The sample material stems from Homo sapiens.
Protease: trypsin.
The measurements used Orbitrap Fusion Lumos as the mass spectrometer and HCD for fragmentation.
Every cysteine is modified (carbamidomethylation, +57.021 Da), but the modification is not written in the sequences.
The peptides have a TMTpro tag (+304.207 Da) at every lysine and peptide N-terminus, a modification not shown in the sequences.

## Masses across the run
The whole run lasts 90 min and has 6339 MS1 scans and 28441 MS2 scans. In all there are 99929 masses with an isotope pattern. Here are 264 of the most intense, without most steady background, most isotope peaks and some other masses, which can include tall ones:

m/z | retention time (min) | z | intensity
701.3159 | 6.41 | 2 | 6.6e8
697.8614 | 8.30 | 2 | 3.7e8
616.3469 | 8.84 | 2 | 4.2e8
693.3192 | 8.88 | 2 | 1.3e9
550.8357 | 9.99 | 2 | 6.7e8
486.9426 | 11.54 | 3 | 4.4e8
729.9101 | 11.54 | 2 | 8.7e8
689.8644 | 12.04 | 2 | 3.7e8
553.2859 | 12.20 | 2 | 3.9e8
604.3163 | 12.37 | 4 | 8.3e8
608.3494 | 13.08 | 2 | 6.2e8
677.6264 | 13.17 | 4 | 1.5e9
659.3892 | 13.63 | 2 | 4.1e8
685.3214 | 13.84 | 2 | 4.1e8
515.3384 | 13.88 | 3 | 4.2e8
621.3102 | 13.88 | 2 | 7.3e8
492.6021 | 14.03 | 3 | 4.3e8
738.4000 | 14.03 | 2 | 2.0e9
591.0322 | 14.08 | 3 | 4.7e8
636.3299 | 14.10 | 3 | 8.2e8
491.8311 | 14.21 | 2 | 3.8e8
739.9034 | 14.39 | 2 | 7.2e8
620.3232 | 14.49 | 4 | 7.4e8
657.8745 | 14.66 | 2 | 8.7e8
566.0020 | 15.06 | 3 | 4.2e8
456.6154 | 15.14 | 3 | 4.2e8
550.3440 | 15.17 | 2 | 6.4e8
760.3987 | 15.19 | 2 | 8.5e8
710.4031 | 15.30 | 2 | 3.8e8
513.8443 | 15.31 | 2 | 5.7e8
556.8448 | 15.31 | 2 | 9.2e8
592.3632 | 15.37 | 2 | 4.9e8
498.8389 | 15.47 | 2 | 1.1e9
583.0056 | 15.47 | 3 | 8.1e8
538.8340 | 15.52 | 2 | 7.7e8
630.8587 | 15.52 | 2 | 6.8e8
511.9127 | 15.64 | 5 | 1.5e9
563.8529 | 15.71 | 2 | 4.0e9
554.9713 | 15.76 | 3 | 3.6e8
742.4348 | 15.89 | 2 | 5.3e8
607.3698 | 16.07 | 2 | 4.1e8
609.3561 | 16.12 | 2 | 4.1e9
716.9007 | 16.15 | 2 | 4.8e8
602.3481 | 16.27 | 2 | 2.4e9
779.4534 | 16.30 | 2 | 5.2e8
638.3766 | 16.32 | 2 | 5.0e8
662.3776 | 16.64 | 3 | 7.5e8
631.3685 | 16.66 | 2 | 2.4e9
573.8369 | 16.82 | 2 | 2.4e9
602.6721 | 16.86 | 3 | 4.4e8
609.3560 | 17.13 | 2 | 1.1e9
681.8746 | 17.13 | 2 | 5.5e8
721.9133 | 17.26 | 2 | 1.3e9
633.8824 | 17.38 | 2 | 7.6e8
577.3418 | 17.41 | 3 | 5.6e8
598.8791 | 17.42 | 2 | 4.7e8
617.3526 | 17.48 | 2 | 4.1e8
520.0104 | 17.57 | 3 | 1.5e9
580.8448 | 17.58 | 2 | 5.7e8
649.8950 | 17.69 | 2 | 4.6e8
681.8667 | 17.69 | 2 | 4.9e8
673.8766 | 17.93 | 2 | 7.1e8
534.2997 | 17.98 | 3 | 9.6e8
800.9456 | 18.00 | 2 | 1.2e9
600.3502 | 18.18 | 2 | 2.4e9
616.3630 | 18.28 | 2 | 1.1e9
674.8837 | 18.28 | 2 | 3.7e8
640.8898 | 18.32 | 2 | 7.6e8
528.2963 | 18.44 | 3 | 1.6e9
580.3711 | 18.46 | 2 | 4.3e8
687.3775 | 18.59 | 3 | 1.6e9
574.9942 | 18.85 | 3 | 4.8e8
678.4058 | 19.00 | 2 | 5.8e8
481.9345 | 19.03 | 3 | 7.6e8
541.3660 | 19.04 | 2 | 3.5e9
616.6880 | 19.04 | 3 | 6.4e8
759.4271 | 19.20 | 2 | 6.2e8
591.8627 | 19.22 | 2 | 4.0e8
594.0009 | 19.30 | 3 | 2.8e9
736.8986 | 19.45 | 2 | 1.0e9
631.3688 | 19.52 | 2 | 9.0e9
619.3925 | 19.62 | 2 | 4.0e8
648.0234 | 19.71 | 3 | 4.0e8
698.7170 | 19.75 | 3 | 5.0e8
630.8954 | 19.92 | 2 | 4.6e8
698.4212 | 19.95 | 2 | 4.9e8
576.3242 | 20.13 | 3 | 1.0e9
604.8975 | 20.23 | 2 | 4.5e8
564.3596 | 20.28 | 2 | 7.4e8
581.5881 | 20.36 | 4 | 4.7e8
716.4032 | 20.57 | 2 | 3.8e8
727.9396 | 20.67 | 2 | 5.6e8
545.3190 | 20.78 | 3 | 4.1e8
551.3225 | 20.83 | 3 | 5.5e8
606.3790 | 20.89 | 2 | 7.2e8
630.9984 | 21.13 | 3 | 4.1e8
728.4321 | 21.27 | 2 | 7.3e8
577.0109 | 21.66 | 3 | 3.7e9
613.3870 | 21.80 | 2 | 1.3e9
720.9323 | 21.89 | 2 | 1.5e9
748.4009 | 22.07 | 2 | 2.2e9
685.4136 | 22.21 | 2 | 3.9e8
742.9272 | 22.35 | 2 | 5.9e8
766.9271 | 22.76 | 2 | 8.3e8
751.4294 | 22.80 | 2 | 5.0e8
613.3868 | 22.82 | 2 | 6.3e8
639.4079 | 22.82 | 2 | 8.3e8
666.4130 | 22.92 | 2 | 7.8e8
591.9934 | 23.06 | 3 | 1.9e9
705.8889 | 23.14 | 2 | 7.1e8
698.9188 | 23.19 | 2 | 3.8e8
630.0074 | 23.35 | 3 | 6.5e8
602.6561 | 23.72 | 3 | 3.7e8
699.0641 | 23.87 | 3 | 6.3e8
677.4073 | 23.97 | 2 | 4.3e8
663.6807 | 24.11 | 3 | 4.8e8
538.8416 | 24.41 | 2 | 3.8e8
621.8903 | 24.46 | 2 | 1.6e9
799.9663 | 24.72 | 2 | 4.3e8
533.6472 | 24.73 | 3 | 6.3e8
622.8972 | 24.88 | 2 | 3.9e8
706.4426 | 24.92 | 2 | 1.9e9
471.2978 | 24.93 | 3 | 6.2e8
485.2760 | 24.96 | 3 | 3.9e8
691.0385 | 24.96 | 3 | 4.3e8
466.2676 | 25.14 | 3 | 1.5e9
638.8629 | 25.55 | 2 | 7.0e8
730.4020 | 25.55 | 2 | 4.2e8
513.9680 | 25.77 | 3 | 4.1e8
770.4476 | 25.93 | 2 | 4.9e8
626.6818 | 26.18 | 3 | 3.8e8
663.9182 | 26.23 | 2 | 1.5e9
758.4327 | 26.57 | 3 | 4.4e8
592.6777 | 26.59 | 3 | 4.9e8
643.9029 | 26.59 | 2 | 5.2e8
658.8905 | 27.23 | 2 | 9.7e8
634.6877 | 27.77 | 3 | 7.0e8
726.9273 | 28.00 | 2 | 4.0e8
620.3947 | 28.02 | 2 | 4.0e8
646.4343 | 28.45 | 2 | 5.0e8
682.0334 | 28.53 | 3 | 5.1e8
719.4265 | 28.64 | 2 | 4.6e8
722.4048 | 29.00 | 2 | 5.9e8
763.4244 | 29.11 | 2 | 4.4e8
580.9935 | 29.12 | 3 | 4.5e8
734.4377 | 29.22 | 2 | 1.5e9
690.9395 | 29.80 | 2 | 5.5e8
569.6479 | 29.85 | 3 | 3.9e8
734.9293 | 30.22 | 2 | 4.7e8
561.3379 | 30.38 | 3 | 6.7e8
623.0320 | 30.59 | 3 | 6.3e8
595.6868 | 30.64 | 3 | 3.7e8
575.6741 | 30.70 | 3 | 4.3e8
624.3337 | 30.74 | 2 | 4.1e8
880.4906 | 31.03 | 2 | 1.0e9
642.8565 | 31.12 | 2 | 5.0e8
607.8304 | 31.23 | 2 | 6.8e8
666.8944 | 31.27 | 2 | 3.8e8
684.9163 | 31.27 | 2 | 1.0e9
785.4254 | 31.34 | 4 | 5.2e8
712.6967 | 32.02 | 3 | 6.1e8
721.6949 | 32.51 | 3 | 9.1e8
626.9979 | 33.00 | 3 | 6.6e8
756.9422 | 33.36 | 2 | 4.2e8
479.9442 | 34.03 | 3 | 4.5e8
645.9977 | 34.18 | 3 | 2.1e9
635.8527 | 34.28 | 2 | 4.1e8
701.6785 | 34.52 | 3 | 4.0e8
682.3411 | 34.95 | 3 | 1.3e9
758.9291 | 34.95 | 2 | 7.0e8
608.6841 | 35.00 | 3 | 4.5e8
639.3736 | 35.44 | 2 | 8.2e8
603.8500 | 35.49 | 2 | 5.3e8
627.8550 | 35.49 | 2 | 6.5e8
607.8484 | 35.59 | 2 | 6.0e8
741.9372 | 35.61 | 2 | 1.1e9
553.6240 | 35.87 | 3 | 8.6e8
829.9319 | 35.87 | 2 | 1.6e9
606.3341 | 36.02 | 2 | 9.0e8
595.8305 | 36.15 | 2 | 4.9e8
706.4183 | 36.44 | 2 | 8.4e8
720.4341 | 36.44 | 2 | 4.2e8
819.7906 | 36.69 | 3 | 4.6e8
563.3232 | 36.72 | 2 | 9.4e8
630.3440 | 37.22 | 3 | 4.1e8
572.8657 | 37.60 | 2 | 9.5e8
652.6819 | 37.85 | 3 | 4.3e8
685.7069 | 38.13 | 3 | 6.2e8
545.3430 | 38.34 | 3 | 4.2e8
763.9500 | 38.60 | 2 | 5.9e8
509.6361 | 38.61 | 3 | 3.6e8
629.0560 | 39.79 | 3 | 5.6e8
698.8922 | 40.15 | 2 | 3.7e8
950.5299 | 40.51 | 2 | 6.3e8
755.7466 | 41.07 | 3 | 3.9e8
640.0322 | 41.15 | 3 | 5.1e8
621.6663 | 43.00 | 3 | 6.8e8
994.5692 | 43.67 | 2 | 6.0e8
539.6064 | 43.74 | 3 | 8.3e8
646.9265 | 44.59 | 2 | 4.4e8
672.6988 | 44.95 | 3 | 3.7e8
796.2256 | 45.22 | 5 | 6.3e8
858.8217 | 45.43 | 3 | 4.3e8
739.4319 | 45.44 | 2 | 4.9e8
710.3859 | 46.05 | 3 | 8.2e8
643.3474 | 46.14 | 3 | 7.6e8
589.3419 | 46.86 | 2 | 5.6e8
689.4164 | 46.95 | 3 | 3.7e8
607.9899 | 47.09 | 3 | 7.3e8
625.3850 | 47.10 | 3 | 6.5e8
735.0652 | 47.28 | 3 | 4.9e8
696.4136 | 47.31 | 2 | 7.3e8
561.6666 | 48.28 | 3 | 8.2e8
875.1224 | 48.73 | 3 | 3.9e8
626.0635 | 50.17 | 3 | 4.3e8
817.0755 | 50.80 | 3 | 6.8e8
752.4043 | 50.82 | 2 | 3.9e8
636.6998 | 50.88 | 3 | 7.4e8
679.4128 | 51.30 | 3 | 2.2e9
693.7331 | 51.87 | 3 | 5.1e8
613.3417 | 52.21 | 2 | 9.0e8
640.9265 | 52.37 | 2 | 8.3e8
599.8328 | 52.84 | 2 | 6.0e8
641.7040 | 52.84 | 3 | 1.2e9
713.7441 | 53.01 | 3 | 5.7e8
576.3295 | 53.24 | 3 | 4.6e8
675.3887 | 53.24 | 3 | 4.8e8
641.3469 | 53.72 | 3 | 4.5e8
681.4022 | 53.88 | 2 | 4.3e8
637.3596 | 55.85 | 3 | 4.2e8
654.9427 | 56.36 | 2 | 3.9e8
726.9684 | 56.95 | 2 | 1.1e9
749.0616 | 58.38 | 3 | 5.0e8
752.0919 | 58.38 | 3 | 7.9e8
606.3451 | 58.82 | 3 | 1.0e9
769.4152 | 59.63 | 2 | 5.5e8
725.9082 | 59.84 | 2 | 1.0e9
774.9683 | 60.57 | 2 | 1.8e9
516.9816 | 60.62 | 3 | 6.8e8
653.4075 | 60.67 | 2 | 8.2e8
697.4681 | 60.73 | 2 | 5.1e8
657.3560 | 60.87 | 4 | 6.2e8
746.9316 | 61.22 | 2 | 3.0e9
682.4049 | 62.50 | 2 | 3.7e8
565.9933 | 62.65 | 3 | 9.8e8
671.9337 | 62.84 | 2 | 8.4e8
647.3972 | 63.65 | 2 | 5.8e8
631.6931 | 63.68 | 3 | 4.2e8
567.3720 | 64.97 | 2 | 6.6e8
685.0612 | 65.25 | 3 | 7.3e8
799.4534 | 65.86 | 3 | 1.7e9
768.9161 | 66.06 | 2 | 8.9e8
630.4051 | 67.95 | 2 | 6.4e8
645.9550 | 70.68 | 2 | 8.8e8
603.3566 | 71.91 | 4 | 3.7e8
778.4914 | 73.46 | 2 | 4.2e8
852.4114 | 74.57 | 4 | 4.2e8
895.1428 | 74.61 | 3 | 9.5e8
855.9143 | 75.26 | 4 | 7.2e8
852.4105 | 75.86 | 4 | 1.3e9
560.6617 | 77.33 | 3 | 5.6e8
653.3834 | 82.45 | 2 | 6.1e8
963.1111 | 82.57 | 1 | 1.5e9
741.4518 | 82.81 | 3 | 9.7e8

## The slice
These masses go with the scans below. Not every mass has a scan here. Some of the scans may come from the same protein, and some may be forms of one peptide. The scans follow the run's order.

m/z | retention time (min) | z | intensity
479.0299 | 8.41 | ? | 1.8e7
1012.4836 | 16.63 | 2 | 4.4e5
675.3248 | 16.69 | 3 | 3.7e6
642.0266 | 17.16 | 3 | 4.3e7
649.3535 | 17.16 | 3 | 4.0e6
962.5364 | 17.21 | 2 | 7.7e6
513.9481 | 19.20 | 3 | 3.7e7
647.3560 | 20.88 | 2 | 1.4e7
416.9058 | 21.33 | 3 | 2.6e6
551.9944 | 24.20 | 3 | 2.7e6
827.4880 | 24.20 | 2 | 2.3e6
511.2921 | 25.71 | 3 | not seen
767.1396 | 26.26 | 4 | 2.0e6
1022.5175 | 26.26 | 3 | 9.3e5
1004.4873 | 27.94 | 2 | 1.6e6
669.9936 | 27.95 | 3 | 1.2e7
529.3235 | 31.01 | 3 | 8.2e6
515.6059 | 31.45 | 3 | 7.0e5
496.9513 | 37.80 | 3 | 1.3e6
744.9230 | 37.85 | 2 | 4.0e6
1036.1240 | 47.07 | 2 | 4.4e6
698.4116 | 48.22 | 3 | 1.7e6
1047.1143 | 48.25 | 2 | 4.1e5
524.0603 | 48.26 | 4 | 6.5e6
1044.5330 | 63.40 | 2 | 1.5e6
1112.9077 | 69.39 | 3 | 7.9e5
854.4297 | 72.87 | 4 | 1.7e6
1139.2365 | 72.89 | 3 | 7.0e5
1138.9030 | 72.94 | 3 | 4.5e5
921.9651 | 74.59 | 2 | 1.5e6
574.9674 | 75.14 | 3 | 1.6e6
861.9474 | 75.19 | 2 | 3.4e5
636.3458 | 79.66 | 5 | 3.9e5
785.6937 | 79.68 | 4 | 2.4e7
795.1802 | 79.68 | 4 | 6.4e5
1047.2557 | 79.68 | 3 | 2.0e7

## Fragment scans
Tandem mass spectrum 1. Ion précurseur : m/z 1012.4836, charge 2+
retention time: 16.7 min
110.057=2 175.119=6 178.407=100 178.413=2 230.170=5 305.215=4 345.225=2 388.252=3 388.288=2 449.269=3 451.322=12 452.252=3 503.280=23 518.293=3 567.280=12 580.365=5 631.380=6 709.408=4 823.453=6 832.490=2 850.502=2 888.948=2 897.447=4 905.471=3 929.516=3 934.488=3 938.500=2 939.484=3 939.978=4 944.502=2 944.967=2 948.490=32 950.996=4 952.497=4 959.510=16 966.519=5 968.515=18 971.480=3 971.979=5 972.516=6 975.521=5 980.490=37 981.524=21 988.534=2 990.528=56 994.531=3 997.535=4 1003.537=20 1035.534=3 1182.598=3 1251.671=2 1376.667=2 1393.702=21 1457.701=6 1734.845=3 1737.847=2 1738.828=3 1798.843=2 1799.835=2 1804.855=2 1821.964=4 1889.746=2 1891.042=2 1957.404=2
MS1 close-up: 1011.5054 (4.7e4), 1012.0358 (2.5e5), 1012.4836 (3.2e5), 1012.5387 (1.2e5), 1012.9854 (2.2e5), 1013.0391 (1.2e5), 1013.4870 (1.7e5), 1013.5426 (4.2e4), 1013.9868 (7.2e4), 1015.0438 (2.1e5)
ID: M(+15.99)DPNFM(+15.99)ENEEK 0.90
Annotation: 980.490 = prec-CH4SO^2+, 503.280 = b2-CH4SO, 1393.702 = y9-CH4SO, 451.322 = y1, 567.280 = b2, 823.453 = y4, 1457.701 = y9, 580.365 = y2, 952.497 = y5, 709.408 = y3, 305.215 = whole tag, 934.488 = y5-H2O, 1035.534 = y6-CH4SO, 452.252 = b1, 1182.598 = y7-CH4SO

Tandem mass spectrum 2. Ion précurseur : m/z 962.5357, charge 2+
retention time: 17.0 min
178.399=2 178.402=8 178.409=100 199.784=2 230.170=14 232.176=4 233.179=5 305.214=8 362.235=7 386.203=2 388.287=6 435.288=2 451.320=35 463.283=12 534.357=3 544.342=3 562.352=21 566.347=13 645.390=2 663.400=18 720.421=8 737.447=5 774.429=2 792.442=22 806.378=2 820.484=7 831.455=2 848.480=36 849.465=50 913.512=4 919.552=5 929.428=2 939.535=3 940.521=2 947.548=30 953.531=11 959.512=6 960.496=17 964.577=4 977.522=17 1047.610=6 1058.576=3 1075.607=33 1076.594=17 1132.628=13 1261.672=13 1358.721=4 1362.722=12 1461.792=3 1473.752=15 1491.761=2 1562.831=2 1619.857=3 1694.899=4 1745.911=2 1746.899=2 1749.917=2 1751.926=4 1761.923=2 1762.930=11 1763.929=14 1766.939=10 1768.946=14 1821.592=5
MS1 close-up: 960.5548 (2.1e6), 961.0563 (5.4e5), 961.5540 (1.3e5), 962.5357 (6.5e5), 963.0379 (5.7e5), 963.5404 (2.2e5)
ID: GTVTGQVQGPEDK 0.99
Annotation: 849.465 = y5, 848.480 = b6, 451.320 = y1, 1075.607 = b8, 947.548 = b7, 792.442 = y4, 562.352 = b3, 663.400 = b4, 960.496 = y6-NH3, 977.522 = y6, 1076.594 = y7, 1473.752 = b12, 1132.628 = b9, 1261.672 = y9, 566.347 = y2, 463.283 = b2, 1362.722 = y10, 953.531 = prec-H2O^2+, 305.214 = whole tag, 720.421 = b5, 820.484 = a6, 362.235 = b1, 959.512 = y6-H2O, 1047.610 = a8, 919.552 = a7, 1358.721 = b11, 534.357 = a3, 1461.792 = y11, 544.342 = b3-H2O, 1058.576 = b8-NH3, 1562.831 = y12, 645.390 = b4-H2O, 386.203 = int VTGQ, 435.288 = a2, 831.455 = b6-NH3, 774.429 = y4-H2O

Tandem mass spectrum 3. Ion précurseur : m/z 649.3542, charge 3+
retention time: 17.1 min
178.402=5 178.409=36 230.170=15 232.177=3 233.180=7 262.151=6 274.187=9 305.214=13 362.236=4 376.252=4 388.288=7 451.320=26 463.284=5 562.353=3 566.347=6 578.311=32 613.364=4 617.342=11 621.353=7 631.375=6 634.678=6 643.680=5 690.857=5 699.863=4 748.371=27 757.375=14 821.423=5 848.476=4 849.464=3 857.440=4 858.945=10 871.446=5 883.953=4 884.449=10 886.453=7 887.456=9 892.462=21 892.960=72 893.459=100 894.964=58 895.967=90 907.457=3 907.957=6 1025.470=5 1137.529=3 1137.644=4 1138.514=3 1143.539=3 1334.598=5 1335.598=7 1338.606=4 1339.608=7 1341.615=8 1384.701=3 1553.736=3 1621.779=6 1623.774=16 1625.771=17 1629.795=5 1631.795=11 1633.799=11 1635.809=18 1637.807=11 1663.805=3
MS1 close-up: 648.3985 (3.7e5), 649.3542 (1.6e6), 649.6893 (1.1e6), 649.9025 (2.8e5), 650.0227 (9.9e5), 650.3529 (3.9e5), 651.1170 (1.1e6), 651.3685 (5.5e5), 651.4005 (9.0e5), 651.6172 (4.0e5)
ID: GTVTGQVQGPEDK, carrying a sodium ion in place of a proton (+21.982 Da) at an undetermined site 0.40
Annotation: 451.320 = y1, 305.214 = whole tag, 566.347 = y2, 643.680 = prec-NH3^3+, 871.446 = y5, 463.284 = b2, 848.476 = b6, 362.236 = b1, 562.353 = b3, 1384.701 = y10

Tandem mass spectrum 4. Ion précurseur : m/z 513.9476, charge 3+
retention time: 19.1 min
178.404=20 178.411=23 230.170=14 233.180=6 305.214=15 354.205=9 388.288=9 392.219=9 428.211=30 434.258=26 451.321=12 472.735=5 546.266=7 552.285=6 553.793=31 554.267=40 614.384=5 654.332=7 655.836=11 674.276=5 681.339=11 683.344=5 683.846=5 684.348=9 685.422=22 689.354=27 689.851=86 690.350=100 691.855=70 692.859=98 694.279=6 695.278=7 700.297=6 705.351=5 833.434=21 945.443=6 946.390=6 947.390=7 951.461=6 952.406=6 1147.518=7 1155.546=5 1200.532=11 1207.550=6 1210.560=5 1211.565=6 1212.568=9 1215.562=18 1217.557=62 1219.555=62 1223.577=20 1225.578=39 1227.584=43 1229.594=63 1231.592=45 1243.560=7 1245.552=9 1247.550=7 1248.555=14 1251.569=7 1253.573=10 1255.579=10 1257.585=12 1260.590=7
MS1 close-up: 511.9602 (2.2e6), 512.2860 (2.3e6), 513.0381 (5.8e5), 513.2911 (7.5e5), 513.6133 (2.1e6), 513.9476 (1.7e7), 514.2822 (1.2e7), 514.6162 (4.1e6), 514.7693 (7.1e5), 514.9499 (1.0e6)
ID: ELGNDAYK and a sodium ion in place of a proton (+21.982 Da), position not fixed by the fragments 0.40
Annotation: 553.793 = y7^2+, 434.258 = b1, 685.422 = y3, 305.214 = whole tag, 451.321 = y1, 614.384 = y2

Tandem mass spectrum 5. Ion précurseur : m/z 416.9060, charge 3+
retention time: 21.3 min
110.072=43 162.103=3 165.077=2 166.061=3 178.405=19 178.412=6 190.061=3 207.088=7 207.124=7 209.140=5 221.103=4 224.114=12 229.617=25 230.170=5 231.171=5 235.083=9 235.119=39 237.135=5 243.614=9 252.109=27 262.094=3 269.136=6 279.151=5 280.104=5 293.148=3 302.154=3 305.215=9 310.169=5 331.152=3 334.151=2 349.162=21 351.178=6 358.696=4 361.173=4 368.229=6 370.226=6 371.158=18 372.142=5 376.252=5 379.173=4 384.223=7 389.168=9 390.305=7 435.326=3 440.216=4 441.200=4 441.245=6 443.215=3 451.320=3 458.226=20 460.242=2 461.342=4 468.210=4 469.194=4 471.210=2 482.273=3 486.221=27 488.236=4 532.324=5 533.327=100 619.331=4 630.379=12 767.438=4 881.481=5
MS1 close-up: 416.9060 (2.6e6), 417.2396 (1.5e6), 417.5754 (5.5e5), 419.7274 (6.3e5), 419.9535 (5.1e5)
ID: LDPHNHVL 0.95
Annotation: 533.327 = b2, 110.072 = H immonium, 486.221 = int PHNH, 349.162 = int PHN, 630.379 = b3, 389.168 = int HNH, 305.215 = whole tag, 390.305 = a1, 384.223 = b4^2+, 351.178 = int NHV, 441.245 = b5^2+, 368.229 = y3, 231.171 = y2, 881.481 = b5, 310.169 = y5^2+, 619.331 = y5, 767.438 = b4, 488.236 = int HNHV, 358.696 = y6^2+, 482.273 = y4

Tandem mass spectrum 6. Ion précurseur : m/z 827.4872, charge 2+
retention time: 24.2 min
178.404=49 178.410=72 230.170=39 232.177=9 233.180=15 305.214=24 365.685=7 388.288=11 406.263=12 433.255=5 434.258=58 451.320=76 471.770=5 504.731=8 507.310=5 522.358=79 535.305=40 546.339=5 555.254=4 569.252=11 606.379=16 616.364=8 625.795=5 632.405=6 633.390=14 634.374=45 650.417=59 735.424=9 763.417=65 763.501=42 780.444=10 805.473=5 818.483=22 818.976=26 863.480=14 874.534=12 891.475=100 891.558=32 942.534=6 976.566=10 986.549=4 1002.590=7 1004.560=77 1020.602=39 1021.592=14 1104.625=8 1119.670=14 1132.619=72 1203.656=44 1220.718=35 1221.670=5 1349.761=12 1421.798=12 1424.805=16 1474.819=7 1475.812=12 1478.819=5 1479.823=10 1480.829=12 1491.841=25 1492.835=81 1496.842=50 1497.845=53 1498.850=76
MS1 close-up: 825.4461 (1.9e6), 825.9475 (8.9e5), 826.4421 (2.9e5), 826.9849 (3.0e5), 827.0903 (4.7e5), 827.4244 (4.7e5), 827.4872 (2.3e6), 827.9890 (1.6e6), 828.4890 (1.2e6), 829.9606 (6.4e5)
ID: ETVEQLQAK 0.99
Annotation: 891.475 = b5, 522.358 = y2, 1004.560 = b6, 451.320 = y1, 1132.619 = b7, 763.417 = b4, 650.417 = y3, 434.258 = b1, 634.374 = b3, 1203.656 = b8, 763.501 = y4, 535.305 = b2, 1020.602 = y6, 1220.718 = y8, 891.558 = y5, 818.976 = prec-NH3^2+, 305.214 = whole tag, 818.483 = prec-H2O^2+, 606.379 = a3, 1119.670 = y7, 863.480 = a5, 633.390 = y3-NH3, 874.534 = y5-NH3, 406.263 = a1, 976.566 = a6, 735.424 = a4, 616.364 = b3-H2O, 1104.625 = a7, 1002.590 = y6-H2O, 632.405 = y3-H2O, 507.310 = a2, 986.549 = b6-H2O

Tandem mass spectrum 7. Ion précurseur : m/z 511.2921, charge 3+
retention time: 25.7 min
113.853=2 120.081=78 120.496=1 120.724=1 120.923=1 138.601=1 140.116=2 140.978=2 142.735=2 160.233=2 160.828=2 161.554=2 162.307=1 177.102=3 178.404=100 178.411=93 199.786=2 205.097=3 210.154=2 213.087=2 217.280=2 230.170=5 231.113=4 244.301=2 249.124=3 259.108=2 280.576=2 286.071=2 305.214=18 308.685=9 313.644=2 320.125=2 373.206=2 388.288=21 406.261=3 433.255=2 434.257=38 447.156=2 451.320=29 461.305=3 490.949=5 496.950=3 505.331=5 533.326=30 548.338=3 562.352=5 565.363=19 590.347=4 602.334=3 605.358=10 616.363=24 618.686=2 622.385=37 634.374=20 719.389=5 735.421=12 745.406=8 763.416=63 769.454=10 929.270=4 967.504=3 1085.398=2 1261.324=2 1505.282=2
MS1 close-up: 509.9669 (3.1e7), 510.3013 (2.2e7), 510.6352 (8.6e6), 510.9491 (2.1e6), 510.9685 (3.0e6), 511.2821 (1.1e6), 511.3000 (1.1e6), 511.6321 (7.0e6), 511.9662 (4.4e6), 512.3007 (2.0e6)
ID: EVTEFGNK 0.99
Annotation: 120.081 = F immonium, 763.416 = b4, 434.257 = b1, 622.385 = y3, 533.326 = b2, 451.320 = y1, 616.363 = b3-H2O, 634.374 = b3, 565.363 = y2, 305.214 = whole tag, 735.421 = a4, 605.358 = y3-NH3, 769.454 = y4, 745.406 = b4-H2O, 505.331 = a2, 967.504 = b6, 548.338 = y2-NH3, 177.102 = int FG-CO, 406.261 = a1, 205.097 = int FG

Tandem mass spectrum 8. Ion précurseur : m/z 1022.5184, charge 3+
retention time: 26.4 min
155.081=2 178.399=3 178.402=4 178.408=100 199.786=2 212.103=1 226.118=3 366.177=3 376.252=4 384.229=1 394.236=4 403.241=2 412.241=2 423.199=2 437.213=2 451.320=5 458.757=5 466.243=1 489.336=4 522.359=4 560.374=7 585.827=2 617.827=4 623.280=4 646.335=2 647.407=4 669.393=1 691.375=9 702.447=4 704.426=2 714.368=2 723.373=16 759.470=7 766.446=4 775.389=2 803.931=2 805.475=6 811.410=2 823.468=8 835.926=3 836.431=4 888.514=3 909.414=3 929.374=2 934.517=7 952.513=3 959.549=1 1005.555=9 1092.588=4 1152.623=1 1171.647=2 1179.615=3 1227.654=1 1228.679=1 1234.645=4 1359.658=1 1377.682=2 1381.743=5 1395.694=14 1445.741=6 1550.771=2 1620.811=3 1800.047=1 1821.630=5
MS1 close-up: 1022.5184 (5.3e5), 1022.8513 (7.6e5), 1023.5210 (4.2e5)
ID: ALASGTEASSTDPGAPGGPGGAEGPM(+15.99)AK 0.99
Annotation: 723.373 = y13^2+, 1395.694 = b12, 691.375 = y13-CH4SO^2+, 1005.555 = b8, 823.468 = y5, 934.517 = b7, 560.374 = b3, 759.470 = y5-CH4SO, 1445.741 = y13, 805.475 = b6, 451.320 = y1, 1381.743 = y13-CH4SO, 376.252 = b1, 766.446 = y4, 522.359 = y2, 1092.588 = b9, 702.447 = y4-CH4SO, 617.827 = y10^2+, 1234.645 = y10, 489.336 = b2, 647.407 = b4, 836.431 = y16^2+ isotope, 952.513 = y6, 226.118 = int PGA, 888.514 = y6-CH4SO, 1620.811 = b15, 835.926 = y16^2+, 1179.615 = b10, 366.177 = int PGGPG, 1377.682 = b12-H2O, 803.931 = y16-CH4SO^2+, 155.081 = int PG, 646.335 = y11^2+, 714.368 = y13-H2O^2+, 423.199 = int PGGPGG, 437.213 = int PGAPGG, 704.426 = b5, 412.241 = y5^2+, 585.827 = y10-CH4SO^2+, 669.393 = y3, 959.549 = y7-CH4SO, 212.103 = int PGG

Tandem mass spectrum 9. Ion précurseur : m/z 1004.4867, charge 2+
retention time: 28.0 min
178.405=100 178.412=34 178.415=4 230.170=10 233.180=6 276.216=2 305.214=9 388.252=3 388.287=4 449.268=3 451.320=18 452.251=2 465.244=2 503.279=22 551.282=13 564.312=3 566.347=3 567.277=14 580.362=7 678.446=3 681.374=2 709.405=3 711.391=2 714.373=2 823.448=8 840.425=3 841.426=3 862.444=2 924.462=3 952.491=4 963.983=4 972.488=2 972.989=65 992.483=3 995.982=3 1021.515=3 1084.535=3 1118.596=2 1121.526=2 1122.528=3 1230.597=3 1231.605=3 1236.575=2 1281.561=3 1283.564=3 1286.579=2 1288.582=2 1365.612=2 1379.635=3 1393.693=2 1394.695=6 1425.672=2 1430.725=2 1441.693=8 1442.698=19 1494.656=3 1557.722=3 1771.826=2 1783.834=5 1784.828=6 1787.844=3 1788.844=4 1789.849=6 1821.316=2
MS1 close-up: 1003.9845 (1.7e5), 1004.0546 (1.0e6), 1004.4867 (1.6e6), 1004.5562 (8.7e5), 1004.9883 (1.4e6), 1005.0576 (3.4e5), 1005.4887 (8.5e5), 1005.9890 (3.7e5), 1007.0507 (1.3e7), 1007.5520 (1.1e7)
Relative to scan 1, the neutral mass is about 15.99 Da lighter. Recurring here: that scan's b1, b2, y1, y2, y3, y4 and y5. Moved by the same mass: scan 1's y9 to 1441.693.
ID: M(+15.99)DPNFMENEEK 0.99
Annotation: 503.279 = b2-CH4SO, 451.320 = y1, 567.277 = b2, 305.214 = whole tag, 823.448 = y4, 1441.693 = y9, 580.362 = y2, 952.491 = y5, 992.483 = b6-CH4SO, 709.405 = y3, 1281.561 = b8-H2O, 1231.605 = y7 isotope, 1230.597 = y7, 972.488 = prec-CH4SO^2+, 452.251 = b1, 714.373 = b4-CH4SO, 1121.526 = b7-CH4SO

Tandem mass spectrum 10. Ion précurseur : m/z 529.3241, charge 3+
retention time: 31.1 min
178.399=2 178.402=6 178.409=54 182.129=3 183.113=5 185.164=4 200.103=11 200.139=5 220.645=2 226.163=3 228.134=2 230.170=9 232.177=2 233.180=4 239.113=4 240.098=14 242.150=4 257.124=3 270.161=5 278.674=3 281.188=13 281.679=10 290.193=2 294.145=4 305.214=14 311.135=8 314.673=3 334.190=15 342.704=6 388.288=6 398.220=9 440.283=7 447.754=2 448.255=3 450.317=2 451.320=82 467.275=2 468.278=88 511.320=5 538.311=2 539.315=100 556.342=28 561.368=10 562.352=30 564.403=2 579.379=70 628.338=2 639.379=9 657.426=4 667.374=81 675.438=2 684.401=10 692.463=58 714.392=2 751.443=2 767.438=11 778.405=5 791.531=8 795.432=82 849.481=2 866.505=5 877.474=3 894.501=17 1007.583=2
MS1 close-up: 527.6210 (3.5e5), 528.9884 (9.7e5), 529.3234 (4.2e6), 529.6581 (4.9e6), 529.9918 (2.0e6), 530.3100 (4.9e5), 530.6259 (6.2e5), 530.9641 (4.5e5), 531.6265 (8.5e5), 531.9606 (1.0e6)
ID: YAQQVLQK 0.99
Annotation: 539.315 = b2, 468.278 = b1, 451.320 = y1, 795.432 = b4, 667.374 = b3, 579.379 = y2, 692.463 = y3, 562.352 = y2-NH3, 894.501 = b5, 305.214 = whole tag, 767.438 = a4, 200.103 = int AQ, 561.368 = y2-H2O, 281.679 = y2-NH3^2+, 639.379 = a3, 791.531 = y4, 440.283 = a1, 511.320 = a2, 778.405 = b4-NH3, 866.505 = a5, 200.139 = int QV-CO, 242.150 = int LQ, 226.163 = y1^2+, 877.474 = b5-NH3, 257.124 = int QQ, 675.438 = y3-NH3, 228.134 = int QV, 290.193 = y2^2+, 1007.583 = b6

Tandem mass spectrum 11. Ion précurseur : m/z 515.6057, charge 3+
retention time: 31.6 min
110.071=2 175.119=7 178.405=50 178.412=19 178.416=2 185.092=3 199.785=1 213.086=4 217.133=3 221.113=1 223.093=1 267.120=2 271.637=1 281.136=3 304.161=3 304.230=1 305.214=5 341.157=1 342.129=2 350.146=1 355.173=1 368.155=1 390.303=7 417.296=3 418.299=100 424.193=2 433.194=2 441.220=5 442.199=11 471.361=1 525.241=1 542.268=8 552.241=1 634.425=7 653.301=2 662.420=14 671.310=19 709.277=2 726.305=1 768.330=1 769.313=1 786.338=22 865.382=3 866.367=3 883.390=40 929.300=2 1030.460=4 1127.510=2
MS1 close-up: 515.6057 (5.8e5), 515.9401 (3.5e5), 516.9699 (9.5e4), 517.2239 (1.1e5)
ID: LPFPDETHER 0.99
Annotation: 418.299 = b1, 883.390 = y7, 786.338 = y6, 671.310 = y5, 662.420 = b3, 442.199 = y7^2+, 542.268 = y4, 390.303 = a1, 634.425 = a3, 175.119 = y1, 441.220 = y3, 305.214 = whole tag, 213.086 = int PD, 1030.460 = y8, 866.367 = y7-NH3, 185.092 = int PD-CO, 865.382 = y7-H2O, 304.161 = y2, 424.193 = y3-NH3, 653.301 = y5-H2O, 110.071 = H immonium, 1127.510 = y9, 342.129 = int PDE, 709.277 = int PDETHE, 433.194 = y7-H2O^2+, 769.313 = y6-NH3, 525.241 = y4-NH3, 221.113 = y3^2+, 271.637 = y4^2+, 368.155 = int ETH, 350.146 = int ETH-H2O, 768.330 = y6-H2O

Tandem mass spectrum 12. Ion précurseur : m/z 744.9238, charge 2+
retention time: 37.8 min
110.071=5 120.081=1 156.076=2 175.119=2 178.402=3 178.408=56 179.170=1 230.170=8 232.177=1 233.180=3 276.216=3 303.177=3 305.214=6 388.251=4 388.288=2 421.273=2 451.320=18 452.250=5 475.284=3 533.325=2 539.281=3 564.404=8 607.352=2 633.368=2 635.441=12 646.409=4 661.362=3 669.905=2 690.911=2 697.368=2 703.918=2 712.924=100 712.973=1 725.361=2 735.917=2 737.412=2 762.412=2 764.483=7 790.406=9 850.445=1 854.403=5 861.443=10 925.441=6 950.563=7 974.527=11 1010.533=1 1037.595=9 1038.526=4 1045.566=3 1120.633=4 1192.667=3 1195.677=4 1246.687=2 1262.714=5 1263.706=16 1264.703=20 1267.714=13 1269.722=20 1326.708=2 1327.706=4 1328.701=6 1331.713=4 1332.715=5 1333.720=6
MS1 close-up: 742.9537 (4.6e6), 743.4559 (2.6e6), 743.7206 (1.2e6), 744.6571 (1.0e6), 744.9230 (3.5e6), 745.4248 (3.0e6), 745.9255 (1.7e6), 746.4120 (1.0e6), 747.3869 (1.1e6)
ID: M(+15.99)SWEALK 0.99
Annotation: 712.924 = prec-CH4SO^2+, 451.320 = y1, 635.441 = y3, 974.527 = b6-CH4SO, 861.443 = b5-CH4SO, 790.406 = b4-CH4SO, 1037.595 = y6, 564.404 = y2, 950.563 = y5, 764.483 = y4, 305.214 = whole tag, 925.441 = b5, 452.250 = b1, 854.403 = b4, 1038.526 = b6, 661.362 = b3-CH4SO, 475.284 = b2-CH4SO, 539.281 = b2, 735.917 = prec-H2O^2+, 725.361 = b3, 697.368 = a3, 1010.533 = a6

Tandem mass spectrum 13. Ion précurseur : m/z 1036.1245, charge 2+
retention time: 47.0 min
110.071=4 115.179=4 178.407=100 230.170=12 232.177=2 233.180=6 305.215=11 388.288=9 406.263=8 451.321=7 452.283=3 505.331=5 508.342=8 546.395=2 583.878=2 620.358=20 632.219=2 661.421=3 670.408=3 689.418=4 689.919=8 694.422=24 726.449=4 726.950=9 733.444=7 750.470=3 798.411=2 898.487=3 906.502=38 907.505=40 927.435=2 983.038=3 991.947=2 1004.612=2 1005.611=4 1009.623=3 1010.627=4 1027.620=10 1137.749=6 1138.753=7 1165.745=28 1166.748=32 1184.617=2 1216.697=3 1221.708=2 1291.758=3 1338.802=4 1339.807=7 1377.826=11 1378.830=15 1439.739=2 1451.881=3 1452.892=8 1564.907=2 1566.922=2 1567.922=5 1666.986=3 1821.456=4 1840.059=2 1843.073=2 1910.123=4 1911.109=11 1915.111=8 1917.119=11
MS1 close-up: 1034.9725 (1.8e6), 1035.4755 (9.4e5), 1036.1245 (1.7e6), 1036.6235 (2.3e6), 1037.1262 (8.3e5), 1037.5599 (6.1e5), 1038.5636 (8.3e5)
ID: TVDLKPDWGK 0.99
Annotation: 907.505 = y5 isotope, 906.502 = y5, 1166.748 = b5 isotope, 1165.745 = b5, 694.422 = y3, 620.358 = b3, 1378.830 = b7 isotope, 305.215 = whole tag, 1377.826 = b7, 508.342 = y2, 406.263 = b1, 451.321 = y1, 733.444 = b4, 1138.753 = a5 isotope, 1137.749 = a5, 505.331 = b2, 689.418 = b7^2+, 1338.802 = y6, 726.449 = y7^2+, 1451.881 = y7, 661.421 = int DLK, 1566.922 = y8

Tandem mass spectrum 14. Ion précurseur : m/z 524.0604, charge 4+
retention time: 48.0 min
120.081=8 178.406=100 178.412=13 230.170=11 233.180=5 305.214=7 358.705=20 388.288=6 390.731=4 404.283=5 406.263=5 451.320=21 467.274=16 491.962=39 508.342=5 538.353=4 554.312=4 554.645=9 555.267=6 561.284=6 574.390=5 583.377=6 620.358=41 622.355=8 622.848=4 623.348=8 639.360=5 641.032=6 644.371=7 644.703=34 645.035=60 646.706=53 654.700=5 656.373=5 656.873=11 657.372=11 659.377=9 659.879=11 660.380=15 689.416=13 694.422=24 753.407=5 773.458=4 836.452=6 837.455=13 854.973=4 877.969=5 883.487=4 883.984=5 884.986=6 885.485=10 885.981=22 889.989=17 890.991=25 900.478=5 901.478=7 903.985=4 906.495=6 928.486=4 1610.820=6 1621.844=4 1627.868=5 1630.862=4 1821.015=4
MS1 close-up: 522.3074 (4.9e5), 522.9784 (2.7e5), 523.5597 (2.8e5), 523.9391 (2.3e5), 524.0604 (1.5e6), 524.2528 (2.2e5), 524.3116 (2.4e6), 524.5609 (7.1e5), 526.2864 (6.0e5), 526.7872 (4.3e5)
Relative to scan 13, this peptide measures about 21.98 Da heavier. Shared peaks include that scan's b1, b3, y1, y2 and y3. Moved by the same mass: scan 13's y5 to 928.486.
ID: TVDLKPDWGK, carrying a sodium ion in place of a proton (+21.982 Da) at an undetermined site 0.90
Annotation: 620.358 = b3, 491.962 = y7^3+, 694.422 = y3, 451.320 = y1, 305.214 = whole tag, 583.377 = b5^2+, 508.342 = y2, 406.263 = b1, 928.486 = y5

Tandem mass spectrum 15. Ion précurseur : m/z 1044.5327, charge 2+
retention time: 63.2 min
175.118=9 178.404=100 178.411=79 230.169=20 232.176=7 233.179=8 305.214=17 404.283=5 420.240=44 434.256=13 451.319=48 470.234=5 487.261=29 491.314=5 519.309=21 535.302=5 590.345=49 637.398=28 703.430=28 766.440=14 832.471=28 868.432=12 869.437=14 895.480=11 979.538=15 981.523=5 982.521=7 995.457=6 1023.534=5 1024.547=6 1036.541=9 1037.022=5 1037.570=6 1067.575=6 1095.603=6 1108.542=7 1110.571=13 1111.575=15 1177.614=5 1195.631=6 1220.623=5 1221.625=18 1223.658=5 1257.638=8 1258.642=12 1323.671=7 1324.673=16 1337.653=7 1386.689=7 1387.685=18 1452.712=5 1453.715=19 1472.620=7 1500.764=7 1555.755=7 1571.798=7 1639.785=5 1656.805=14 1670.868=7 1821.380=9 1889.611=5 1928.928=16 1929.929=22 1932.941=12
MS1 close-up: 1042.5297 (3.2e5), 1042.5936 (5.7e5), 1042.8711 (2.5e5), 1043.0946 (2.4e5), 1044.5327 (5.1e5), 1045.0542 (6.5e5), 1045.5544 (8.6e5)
ID: ETAFDILQYSEPQSR 0.90
Annotation: 487.261 = y4, 305.214 = whole tag, 434.256 = b1, 868.432 = b5, 175.118 = y1, 535.302 = b2, 1220.623 = y10, 981.523 = b6, 470.234 = y4-NH3

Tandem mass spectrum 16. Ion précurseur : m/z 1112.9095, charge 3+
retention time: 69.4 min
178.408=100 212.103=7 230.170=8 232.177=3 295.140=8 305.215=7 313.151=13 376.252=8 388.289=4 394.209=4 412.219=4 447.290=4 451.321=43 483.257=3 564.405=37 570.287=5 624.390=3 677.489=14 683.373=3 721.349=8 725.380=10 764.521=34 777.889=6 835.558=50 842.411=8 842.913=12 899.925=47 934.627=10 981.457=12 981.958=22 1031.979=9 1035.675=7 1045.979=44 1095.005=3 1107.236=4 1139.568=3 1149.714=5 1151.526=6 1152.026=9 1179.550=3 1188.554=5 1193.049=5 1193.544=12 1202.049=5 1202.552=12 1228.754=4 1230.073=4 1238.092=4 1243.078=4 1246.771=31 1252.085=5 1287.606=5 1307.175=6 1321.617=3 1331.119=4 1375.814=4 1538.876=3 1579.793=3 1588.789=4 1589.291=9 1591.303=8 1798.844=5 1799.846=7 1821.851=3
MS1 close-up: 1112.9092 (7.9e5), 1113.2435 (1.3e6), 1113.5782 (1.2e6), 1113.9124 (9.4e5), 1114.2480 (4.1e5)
ID: AAYDREESTNLEDYEPNTVASLLK 0.99
Annotation: 835.558 = y5, 899.925 = b13^2+, 1045.979 = b15^2+, 451.321 = y1, 564.405 = y2, 764.521 = y4, 1246.771 = y9, 981.958 = b14^2+ isotope, 677.489 = y3, 313.151 = int PNT, 1193.544 = b18-NH3^2+, 842.913 = b12^2+ isotope, 1202.552 = b18^2+ isotope, 981.457 = b14^2+, 934.627 = y6, 725.380 = b4, 1152.026 = b17^2+ isotope, 842.411 = b12^2+, 295.140 = int PNT-H2O, 376.252 = b1, 721.349 = b10^2+, 212.103 = int PN, 305.215 = whole tag, 1035.675 = y7, 1799.846 = b13 isotope, 777.889 = b11^2+, 1151.526 = b17^2+, 1798.844 = b13, 1193.049 = b18-H2O^2+, 570.287 = b7^2+, 1202.049 = b18^2+, 1149.714 = y8, 1243.078 = b19-NH3^2+, 1228.754 = y9-H2O, 447.290 = b2, 412.219 = int PNTV, 1375.814 = y10, 1107.236 = prec-NH3^3+, 1538.876 = y11, 483.257 = int PNTVA, 1321.617 = b21-H2O^2+, 1139.568 = b7

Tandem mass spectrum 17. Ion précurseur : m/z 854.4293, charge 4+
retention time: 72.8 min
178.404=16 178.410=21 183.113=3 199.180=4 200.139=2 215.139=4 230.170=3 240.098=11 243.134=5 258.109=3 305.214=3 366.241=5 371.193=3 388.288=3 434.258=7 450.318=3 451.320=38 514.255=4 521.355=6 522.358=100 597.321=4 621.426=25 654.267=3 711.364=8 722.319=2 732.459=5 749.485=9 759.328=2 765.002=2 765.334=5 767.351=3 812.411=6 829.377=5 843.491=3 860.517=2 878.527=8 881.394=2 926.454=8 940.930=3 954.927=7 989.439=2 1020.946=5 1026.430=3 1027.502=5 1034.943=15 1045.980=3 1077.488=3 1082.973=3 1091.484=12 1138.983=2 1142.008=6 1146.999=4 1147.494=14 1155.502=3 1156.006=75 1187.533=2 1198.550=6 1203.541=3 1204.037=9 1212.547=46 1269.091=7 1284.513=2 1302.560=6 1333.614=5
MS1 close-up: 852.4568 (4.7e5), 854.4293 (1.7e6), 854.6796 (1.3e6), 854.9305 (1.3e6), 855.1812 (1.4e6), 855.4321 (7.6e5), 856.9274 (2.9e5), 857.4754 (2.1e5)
ID: EYNTNTCDQNLNHCLELIEQVAK 0.99
Annotation: 522.358 = y2, 1156.006 = b16^2+, 1212.547 = b17^2+, 451.320 = y1, 621.426 = y3, 1034.943 = b14^2+, 1147.494 = b16-NH3^2+, 1091.484 = b15^2+, 240.098 = int EQ-H2O, 1204.037 = b17-NH3^2+, 749.485 = y4, 878.527 = y5, 926.454 = b5, 711.364 = b3, 954.927 = b13^2+, 434.258 = b1, 1269.091 = b18^2+, 1302.560 = b8, 812.411 = b4, 1333.614 = b19^2+, 732.459 = y4-NH3, 243.134 = int LE, 1027.502 = b6, 1146.999 = b16-H2O^2+, 215.139 = int LE-CO, 597.321 = b2, 258.109 = int EQ, 305.214 = whole tag, 1026.430 = b14-NH3^2+, 1082.973 = b15-NH3^2+, 371.193 = int IEQ, 1203.541 = b17-H2O^2+, 1187.533 = b7, 860.517 = y5-H2O

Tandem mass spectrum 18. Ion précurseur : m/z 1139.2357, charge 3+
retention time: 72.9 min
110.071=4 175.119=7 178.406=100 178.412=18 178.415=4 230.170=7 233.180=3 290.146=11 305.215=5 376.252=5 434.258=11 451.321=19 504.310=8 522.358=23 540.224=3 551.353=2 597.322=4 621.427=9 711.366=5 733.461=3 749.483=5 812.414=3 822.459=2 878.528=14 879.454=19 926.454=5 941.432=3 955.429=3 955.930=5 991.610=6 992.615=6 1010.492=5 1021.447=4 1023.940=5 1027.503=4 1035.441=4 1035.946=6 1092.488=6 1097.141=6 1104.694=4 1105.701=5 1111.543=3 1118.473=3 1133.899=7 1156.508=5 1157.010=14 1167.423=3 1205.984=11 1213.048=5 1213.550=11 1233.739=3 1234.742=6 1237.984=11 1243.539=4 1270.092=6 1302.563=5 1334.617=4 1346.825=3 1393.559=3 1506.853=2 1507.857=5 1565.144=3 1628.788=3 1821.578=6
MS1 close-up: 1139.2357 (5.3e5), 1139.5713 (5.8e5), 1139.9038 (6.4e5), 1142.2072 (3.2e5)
ID: EYNTNTCDQNLN(+0.98)HCLELIEQVAK 0.35; EYNTNTCDQN(+0.98)LNHCLELIEQVAK 0.35; EYNTNTCDQNLNHCLELIEQVAK with an M+1 precursor 0.15; EYNTNTCDQ(+0.98)NLNHCLELIEQVAK 0.05
Annotation (top candidate): 522.358 = y2, 451.321 = y1, 1157.010 = b16^2+ isotope, 878.528 = y5, 1213.550 = b17^2+ isotope, 434.258 = b1, 621.427 = y3, 992.615 = y6 isotope, 991.610 = y6, 1035.946 = b14^2+ isotope, 926.454 = b5, 1156.508 = b16^2+, 1213.048 = b17^2+, 1302.563 = b8, 749.483 = y4, 711.366 = b3, 955.930 = b13^2+ isotope, 1105.701 = y7 isotope, 305.215 = whole tag, 597.322 = b2, 110.071 = H immonium, 1104.694 = y7, 1035.441 = b14^2+, 1027.503 = b6, 955.429 = b13^2+, 1346.825 = y9, 812.414 = b4, 1233.739 = y8, 540.224 = int HCLE, 822.459 = y11^2+, 1506.853 = y10

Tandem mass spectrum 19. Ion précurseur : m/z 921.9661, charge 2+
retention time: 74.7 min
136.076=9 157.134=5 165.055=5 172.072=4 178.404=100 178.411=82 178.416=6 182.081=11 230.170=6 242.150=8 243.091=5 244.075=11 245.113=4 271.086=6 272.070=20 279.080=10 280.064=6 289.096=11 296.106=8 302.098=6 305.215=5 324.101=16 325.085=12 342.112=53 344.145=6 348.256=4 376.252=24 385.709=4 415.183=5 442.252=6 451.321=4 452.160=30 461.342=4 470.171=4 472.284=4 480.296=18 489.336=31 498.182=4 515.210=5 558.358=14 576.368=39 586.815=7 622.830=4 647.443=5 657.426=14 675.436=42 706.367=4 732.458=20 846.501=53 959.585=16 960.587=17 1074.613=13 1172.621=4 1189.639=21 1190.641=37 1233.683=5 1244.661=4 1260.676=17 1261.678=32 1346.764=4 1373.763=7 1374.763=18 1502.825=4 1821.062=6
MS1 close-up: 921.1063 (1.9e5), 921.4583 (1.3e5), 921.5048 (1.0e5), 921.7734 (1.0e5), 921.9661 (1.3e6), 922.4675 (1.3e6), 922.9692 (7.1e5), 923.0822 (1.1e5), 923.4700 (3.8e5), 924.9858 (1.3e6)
ID: ALSVGNIDDALQCY 0.99
Annotation: 342.112 = y2, 846.501 = b6, 675.436 = b4, 576.368 = b3, 489.336 = b2, 452.160 = y3-H2O, 376.252 = b1, 1189.639 = b9, 732.458 = b5, 1260.676 = b10, 960.587 = b7 isotope, 959.585 = b7, 324.101 = y2-H2O, 657.426 = b4-H2O, 558.358 = b3-H2O, 1074.613 = b8, 182.081 = y1, 289.096 = int QC, 136.076 = Y immonium, 242.150 = int LQ, 1373.763 = b11, 302.098 = int DDA, 344.145 = int IDD, 647.443 = a4, 305.215 = whole tag, 415.183 = int IDDA, 1172.621 = b9-NH3, 348.256 = a1, 172.072 = int GN, 461.342 = a2, 470.171 = y3

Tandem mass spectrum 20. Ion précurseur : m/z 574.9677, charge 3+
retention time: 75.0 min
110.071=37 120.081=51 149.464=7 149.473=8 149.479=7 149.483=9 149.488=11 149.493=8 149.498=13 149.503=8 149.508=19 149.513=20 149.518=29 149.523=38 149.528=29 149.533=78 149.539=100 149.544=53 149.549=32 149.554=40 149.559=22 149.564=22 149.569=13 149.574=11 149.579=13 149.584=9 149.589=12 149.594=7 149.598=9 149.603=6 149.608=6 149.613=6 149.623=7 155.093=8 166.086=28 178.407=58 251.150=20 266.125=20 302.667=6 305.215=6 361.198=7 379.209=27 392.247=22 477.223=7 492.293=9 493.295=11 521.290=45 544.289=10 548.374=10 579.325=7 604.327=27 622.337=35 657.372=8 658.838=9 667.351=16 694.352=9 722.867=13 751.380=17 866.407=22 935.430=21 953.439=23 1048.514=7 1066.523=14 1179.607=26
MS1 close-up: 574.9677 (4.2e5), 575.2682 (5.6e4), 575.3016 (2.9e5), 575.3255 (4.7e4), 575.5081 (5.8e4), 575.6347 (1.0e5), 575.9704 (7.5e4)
ID: SETEDSILHQLF 0.99
Annotation: 120.081 = F immonium, 521.290 = b2, 110.071 = H immonium, 622.337 = b3, 166.086 = y1, 379.209 = int LHQ, 604.327 = b3-H2O, 1179.607 = b8, 953.439 = b6, 866.407 = b5, 392.247 = b1, 935.430 = b6-H2O, 751.380 = b4, 1066.523 = b7, 722.867 = b10^2+, 493.295 = a2, 544.289 = y4, 492.293 = int ILHQ, 658.838 = b9^2+, 657.372 = y5, 1048.514 = b7-H2O, 305.215 = whole tag

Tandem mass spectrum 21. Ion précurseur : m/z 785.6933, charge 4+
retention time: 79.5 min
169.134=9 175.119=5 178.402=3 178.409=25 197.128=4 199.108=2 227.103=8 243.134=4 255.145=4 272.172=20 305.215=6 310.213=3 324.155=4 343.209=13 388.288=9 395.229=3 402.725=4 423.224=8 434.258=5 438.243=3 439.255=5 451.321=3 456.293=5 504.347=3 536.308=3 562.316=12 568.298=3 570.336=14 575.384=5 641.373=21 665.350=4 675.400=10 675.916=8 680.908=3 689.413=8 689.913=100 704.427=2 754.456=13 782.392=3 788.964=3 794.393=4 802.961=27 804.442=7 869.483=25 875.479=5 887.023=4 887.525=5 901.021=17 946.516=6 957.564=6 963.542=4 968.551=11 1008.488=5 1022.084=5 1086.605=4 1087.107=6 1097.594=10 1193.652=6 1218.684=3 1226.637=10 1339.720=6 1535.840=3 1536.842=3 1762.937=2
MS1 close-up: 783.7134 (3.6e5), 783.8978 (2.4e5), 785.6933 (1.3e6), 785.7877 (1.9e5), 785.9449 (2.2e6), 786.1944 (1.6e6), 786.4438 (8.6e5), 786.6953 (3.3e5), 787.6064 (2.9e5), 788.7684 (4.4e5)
ID: EQLEAAKPEPVIEEVDLANLAPR 0.99
Annotation: 689.913 = b7^2+, 802.961 = b9^2+, 869.483 = y8, 641.373 = y6, 272.172 = y2, 901.021 = b11^2+, 570.336 = y5, 754.456 = y7, 343.209 = y3, 562.316 = b2, 968.551 = y9, 1226.637 = y11, 675.400 = b3, 1097.594 = y10, 169.134 = int PV-CO, 423.224 = int PEPV, 227.103 = int PE, 804.442 = b4, 957.564 = b12^2+, 1193.652 = b16^2+, 305.215 = whole tag, 946.516 = b6, 1339.720 = y12, 1087.107 = b14^2+ isotope, 575.384 = int AAK, 434.258 = b1, 456.293 = y4, 439.255 = int EPVI, 1022.084 = b13^2+, 175.119 = y1, 875.479 = b5, 255.145 = y2-NH3, 197.128 = int PV, 324.155 = int PEP, 1086.605 = b14^2+, 665.350 = int PEPVIE, 243.134 = int LE, 568.298 = int PVIEE, 504.347 = int AK, 310.213 = int PVI, 1536.842 = y14 isotope, 1535.840 = y14, 536.308 = int PEPVI, 680.908 = b7-H2O^2+, 199.108 = int PE-CO, 704.427 = int EAAK

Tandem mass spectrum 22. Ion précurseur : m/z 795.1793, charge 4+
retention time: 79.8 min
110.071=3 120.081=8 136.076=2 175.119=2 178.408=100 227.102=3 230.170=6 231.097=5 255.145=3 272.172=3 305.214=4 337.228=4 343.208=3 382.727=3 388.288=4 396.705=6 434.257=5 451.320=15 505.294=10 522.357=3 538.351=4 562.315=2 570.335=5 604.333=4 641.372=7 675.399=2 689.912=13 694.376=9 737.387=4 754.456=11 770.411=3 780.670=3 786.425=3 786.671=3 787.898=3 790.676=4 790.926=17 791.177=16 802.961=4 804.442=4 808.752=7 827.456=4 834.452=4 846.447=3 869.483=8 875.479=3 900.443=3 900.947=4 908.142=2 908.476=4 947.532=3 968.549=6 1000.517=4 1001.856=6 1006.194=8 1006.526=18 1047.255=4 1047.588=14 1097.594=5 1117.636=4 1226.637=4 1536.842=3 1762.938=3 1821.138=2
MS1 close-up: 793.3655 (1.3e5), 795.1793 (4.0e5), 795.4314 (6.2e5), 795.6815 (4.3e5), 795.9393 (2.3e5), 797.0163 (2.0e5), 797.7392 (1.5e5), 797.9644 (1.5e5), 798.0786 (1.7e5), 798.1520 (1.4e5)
Against scan 21, this peptide measures about 37.94 Da heavier. The peaks in common include scan 21's y3, y5, y6, y7, y8, y9, y10 and y11.
ID: EQLEAAKPEPVIEEVDLANLAPR with a calcium ion in place of two protons (+37.947 Da); the site is not settled 0.90
Annotation: 790.926 = prec-NH3^4+, 791.177 = prec-NH3^4+ isotope, 689.912 = b7^2+, 754.456 = y7, 869.483 = y8, 641.372 = y6, 968.549 = y9, 434.257 = b1, 1097.594 = y10, 570.335 = y5, 900.947 = y16^2+ isotope, 1226.637 = y11, 790.676 = prec-H2O^4+, 804.442 = b4, 305.214 = whole tag, 786.425 = b4-H2O, 343.208 = y3, 900.443 = y16^2+, 255.145 = y2-NH3, 272.172 = y2, 875.479 = b5, 175.119 = y1, 562.315 = b2, 675.399 = b3

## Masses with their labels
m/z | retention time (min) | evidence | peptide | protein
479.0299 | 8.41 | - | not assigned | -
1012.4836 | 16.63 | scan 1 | M(+15.99)DPNFM(+15.99)ENEEK | CWC22
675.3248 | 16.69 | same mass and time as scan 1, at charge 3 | M(+15.99)DPNFM(+15.99)ENEEK | CWC22
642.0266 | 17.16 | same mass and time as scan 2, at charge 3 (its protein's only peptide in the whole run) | GTVTGQVQGPEDK | ACYP2 (rests on one peptide)
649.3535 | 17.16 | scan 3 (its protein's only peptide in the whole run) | GTVTGQVQGPEDK and a sodium ion in place of a proton (+21.982 Da), position not fixed by the fragments (only a guess) | ACYP2, if the peptide is right (rests on one peptide)
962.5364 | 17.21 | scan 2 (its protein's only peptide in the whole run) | GTVTGQVQGPEDK | ACYP2 (rests on one peptide)
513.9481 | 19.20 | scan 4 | ELGNDAYK + a sodium ion in place of a proton (+21.982 Da) (site open) (only a guess) | STIP1, if the peptide is right
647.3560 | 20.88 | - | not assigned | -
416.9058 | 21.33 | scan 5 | LDPHNHVL | STIP1
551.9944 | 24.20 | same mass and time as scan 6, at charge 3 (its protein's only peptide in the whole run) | ETVEQLQAK | FAM76B (rests on one peptide)
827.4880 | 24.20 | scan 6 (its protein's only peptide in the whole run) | ETVEQLQAK | FAM76B (rests on one peptide)
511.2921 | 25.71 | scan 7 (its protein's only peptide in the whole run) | EVTEFGNK | PTGES2 (rests on one peptide)
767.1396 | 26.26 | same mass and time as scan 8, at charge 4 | ALASGTEASSTDPGAPGGPGGAEGPM(+15.99)AK | UBE2S
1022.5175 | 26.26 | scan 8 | ALASGTEASSTDPGAPGGPGGAEGPM(+15.99)AK | UBE2S
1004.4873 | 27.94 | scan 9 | M(+15.99)DPNFMENEEK | CWC22
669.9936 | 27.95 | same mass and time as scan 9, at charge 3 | M(+15.99)DPNFMENEEK | CWC22
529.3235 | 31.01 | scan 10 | YAQQVLQK | ST3GAL5
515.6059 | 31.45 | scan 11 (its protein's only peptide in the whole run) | LPFPDETHER | GPAA1 (rests on one peptide)
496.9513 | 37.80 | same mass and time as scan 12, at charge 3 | M(+15.99)SWEALK | CWC22
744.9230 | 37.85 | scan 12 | M(+15.99)SWEALK | CWC22
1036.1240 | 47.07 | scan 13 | TVDLKPDWGK | STIP1
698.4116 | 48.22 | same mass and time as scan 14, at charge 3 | TVDLKPDWGK, carrying a sodium ion in place of a proton (+21.982 Da) at an undetermined site | STIP1
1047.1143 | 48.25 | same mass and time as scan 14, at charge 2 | TVDLKPDWGK + a sodium ion in place of a proton (+21.982 Da) (site open) | STIP1
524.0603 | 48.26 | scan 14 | TVDLKPDWGK, carrying a sodium ion in place of a proton (+21.982 Da) at an undetermined site | STIP1
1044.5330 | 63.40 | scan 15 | ETAFDILQYSEPQSR | ST3GAL5
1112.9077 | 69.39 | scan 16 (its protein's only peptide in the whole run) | AAYDREESTNLEDYEPNTVASLLK | RALBP1 (rests on one peptide)
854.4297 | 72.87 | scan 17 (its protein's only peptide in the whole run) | EYNTNTCDQNLNHCLELIEQVAK | SPATA18 (rests on one peptide)
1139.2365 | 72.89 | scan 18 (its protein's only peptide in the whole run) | EYNTNTCDQNLN(+0.98)HCLELIEQVAK (modification uncertain) | SPATA18 (rests on one peptide)
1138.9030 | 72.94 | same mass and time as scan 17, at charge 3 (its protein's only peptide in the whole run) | EYNTNTCDQNLNHCLELIEQVAK | SPATA18 (rests on one peptide)
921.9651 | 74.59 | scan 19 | ALSVGNIDDALQCY | STIP1
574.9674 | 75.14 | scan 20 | SETEDSILHQLF | APPL1
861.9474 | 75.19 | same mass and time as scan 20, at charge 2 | SETEDSILHQLF | APPL1
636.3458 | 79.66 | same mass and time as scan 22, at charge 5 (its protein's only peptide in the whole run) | EQLEAAKPEPVIEEVDLANLAPR with a calcium ion in place of two protons (+37.947 Da) (unlocalised) | CCDC12 (rests on one peptide)
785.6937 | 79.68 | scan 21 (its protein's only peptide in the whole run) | EQLEAAKPEPVIEEVDLANLAPR | CCDC12 (rests on one peptide)
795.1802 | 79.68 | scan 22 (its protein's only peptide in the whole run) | EQLEAAKPEPVIEEVDLANLAPR and a calcium ion in place of two protons (+37.947 Da), position not fixed by the fragments | CCDC12 (rests on one peptide)
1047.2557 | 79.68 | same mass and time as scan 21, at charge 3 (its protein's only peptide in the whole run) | EQLEAAKPEPVIEEVDLANLAPR | CCDC12 (rests on one peptide)

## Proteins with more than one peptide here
- Scans 1, 9 and 12: 2 peptides of Pre-mRNA-splicing factor CWC22 homolog (CWC22, Q9HCG8). These scans cover residues 157-163 and 387-397 of its 908 residues.
- Scans 5, 13, 14 and 19: 3 peptides of Stress-induced-phosphoprotein 1 (STIP1, P31948). These scans cover residues 14-27, 33-40 and 64-73 of its 543 residues. Scan 4 may belong here too.
- Scans 10 and 15: 2 peptides of Lactosylceramide alpha-2,3-sialyltransferase (ST3GAL5, Q9UNP4). These scans cover residues 111-118 and 316-330 of its 418 residues.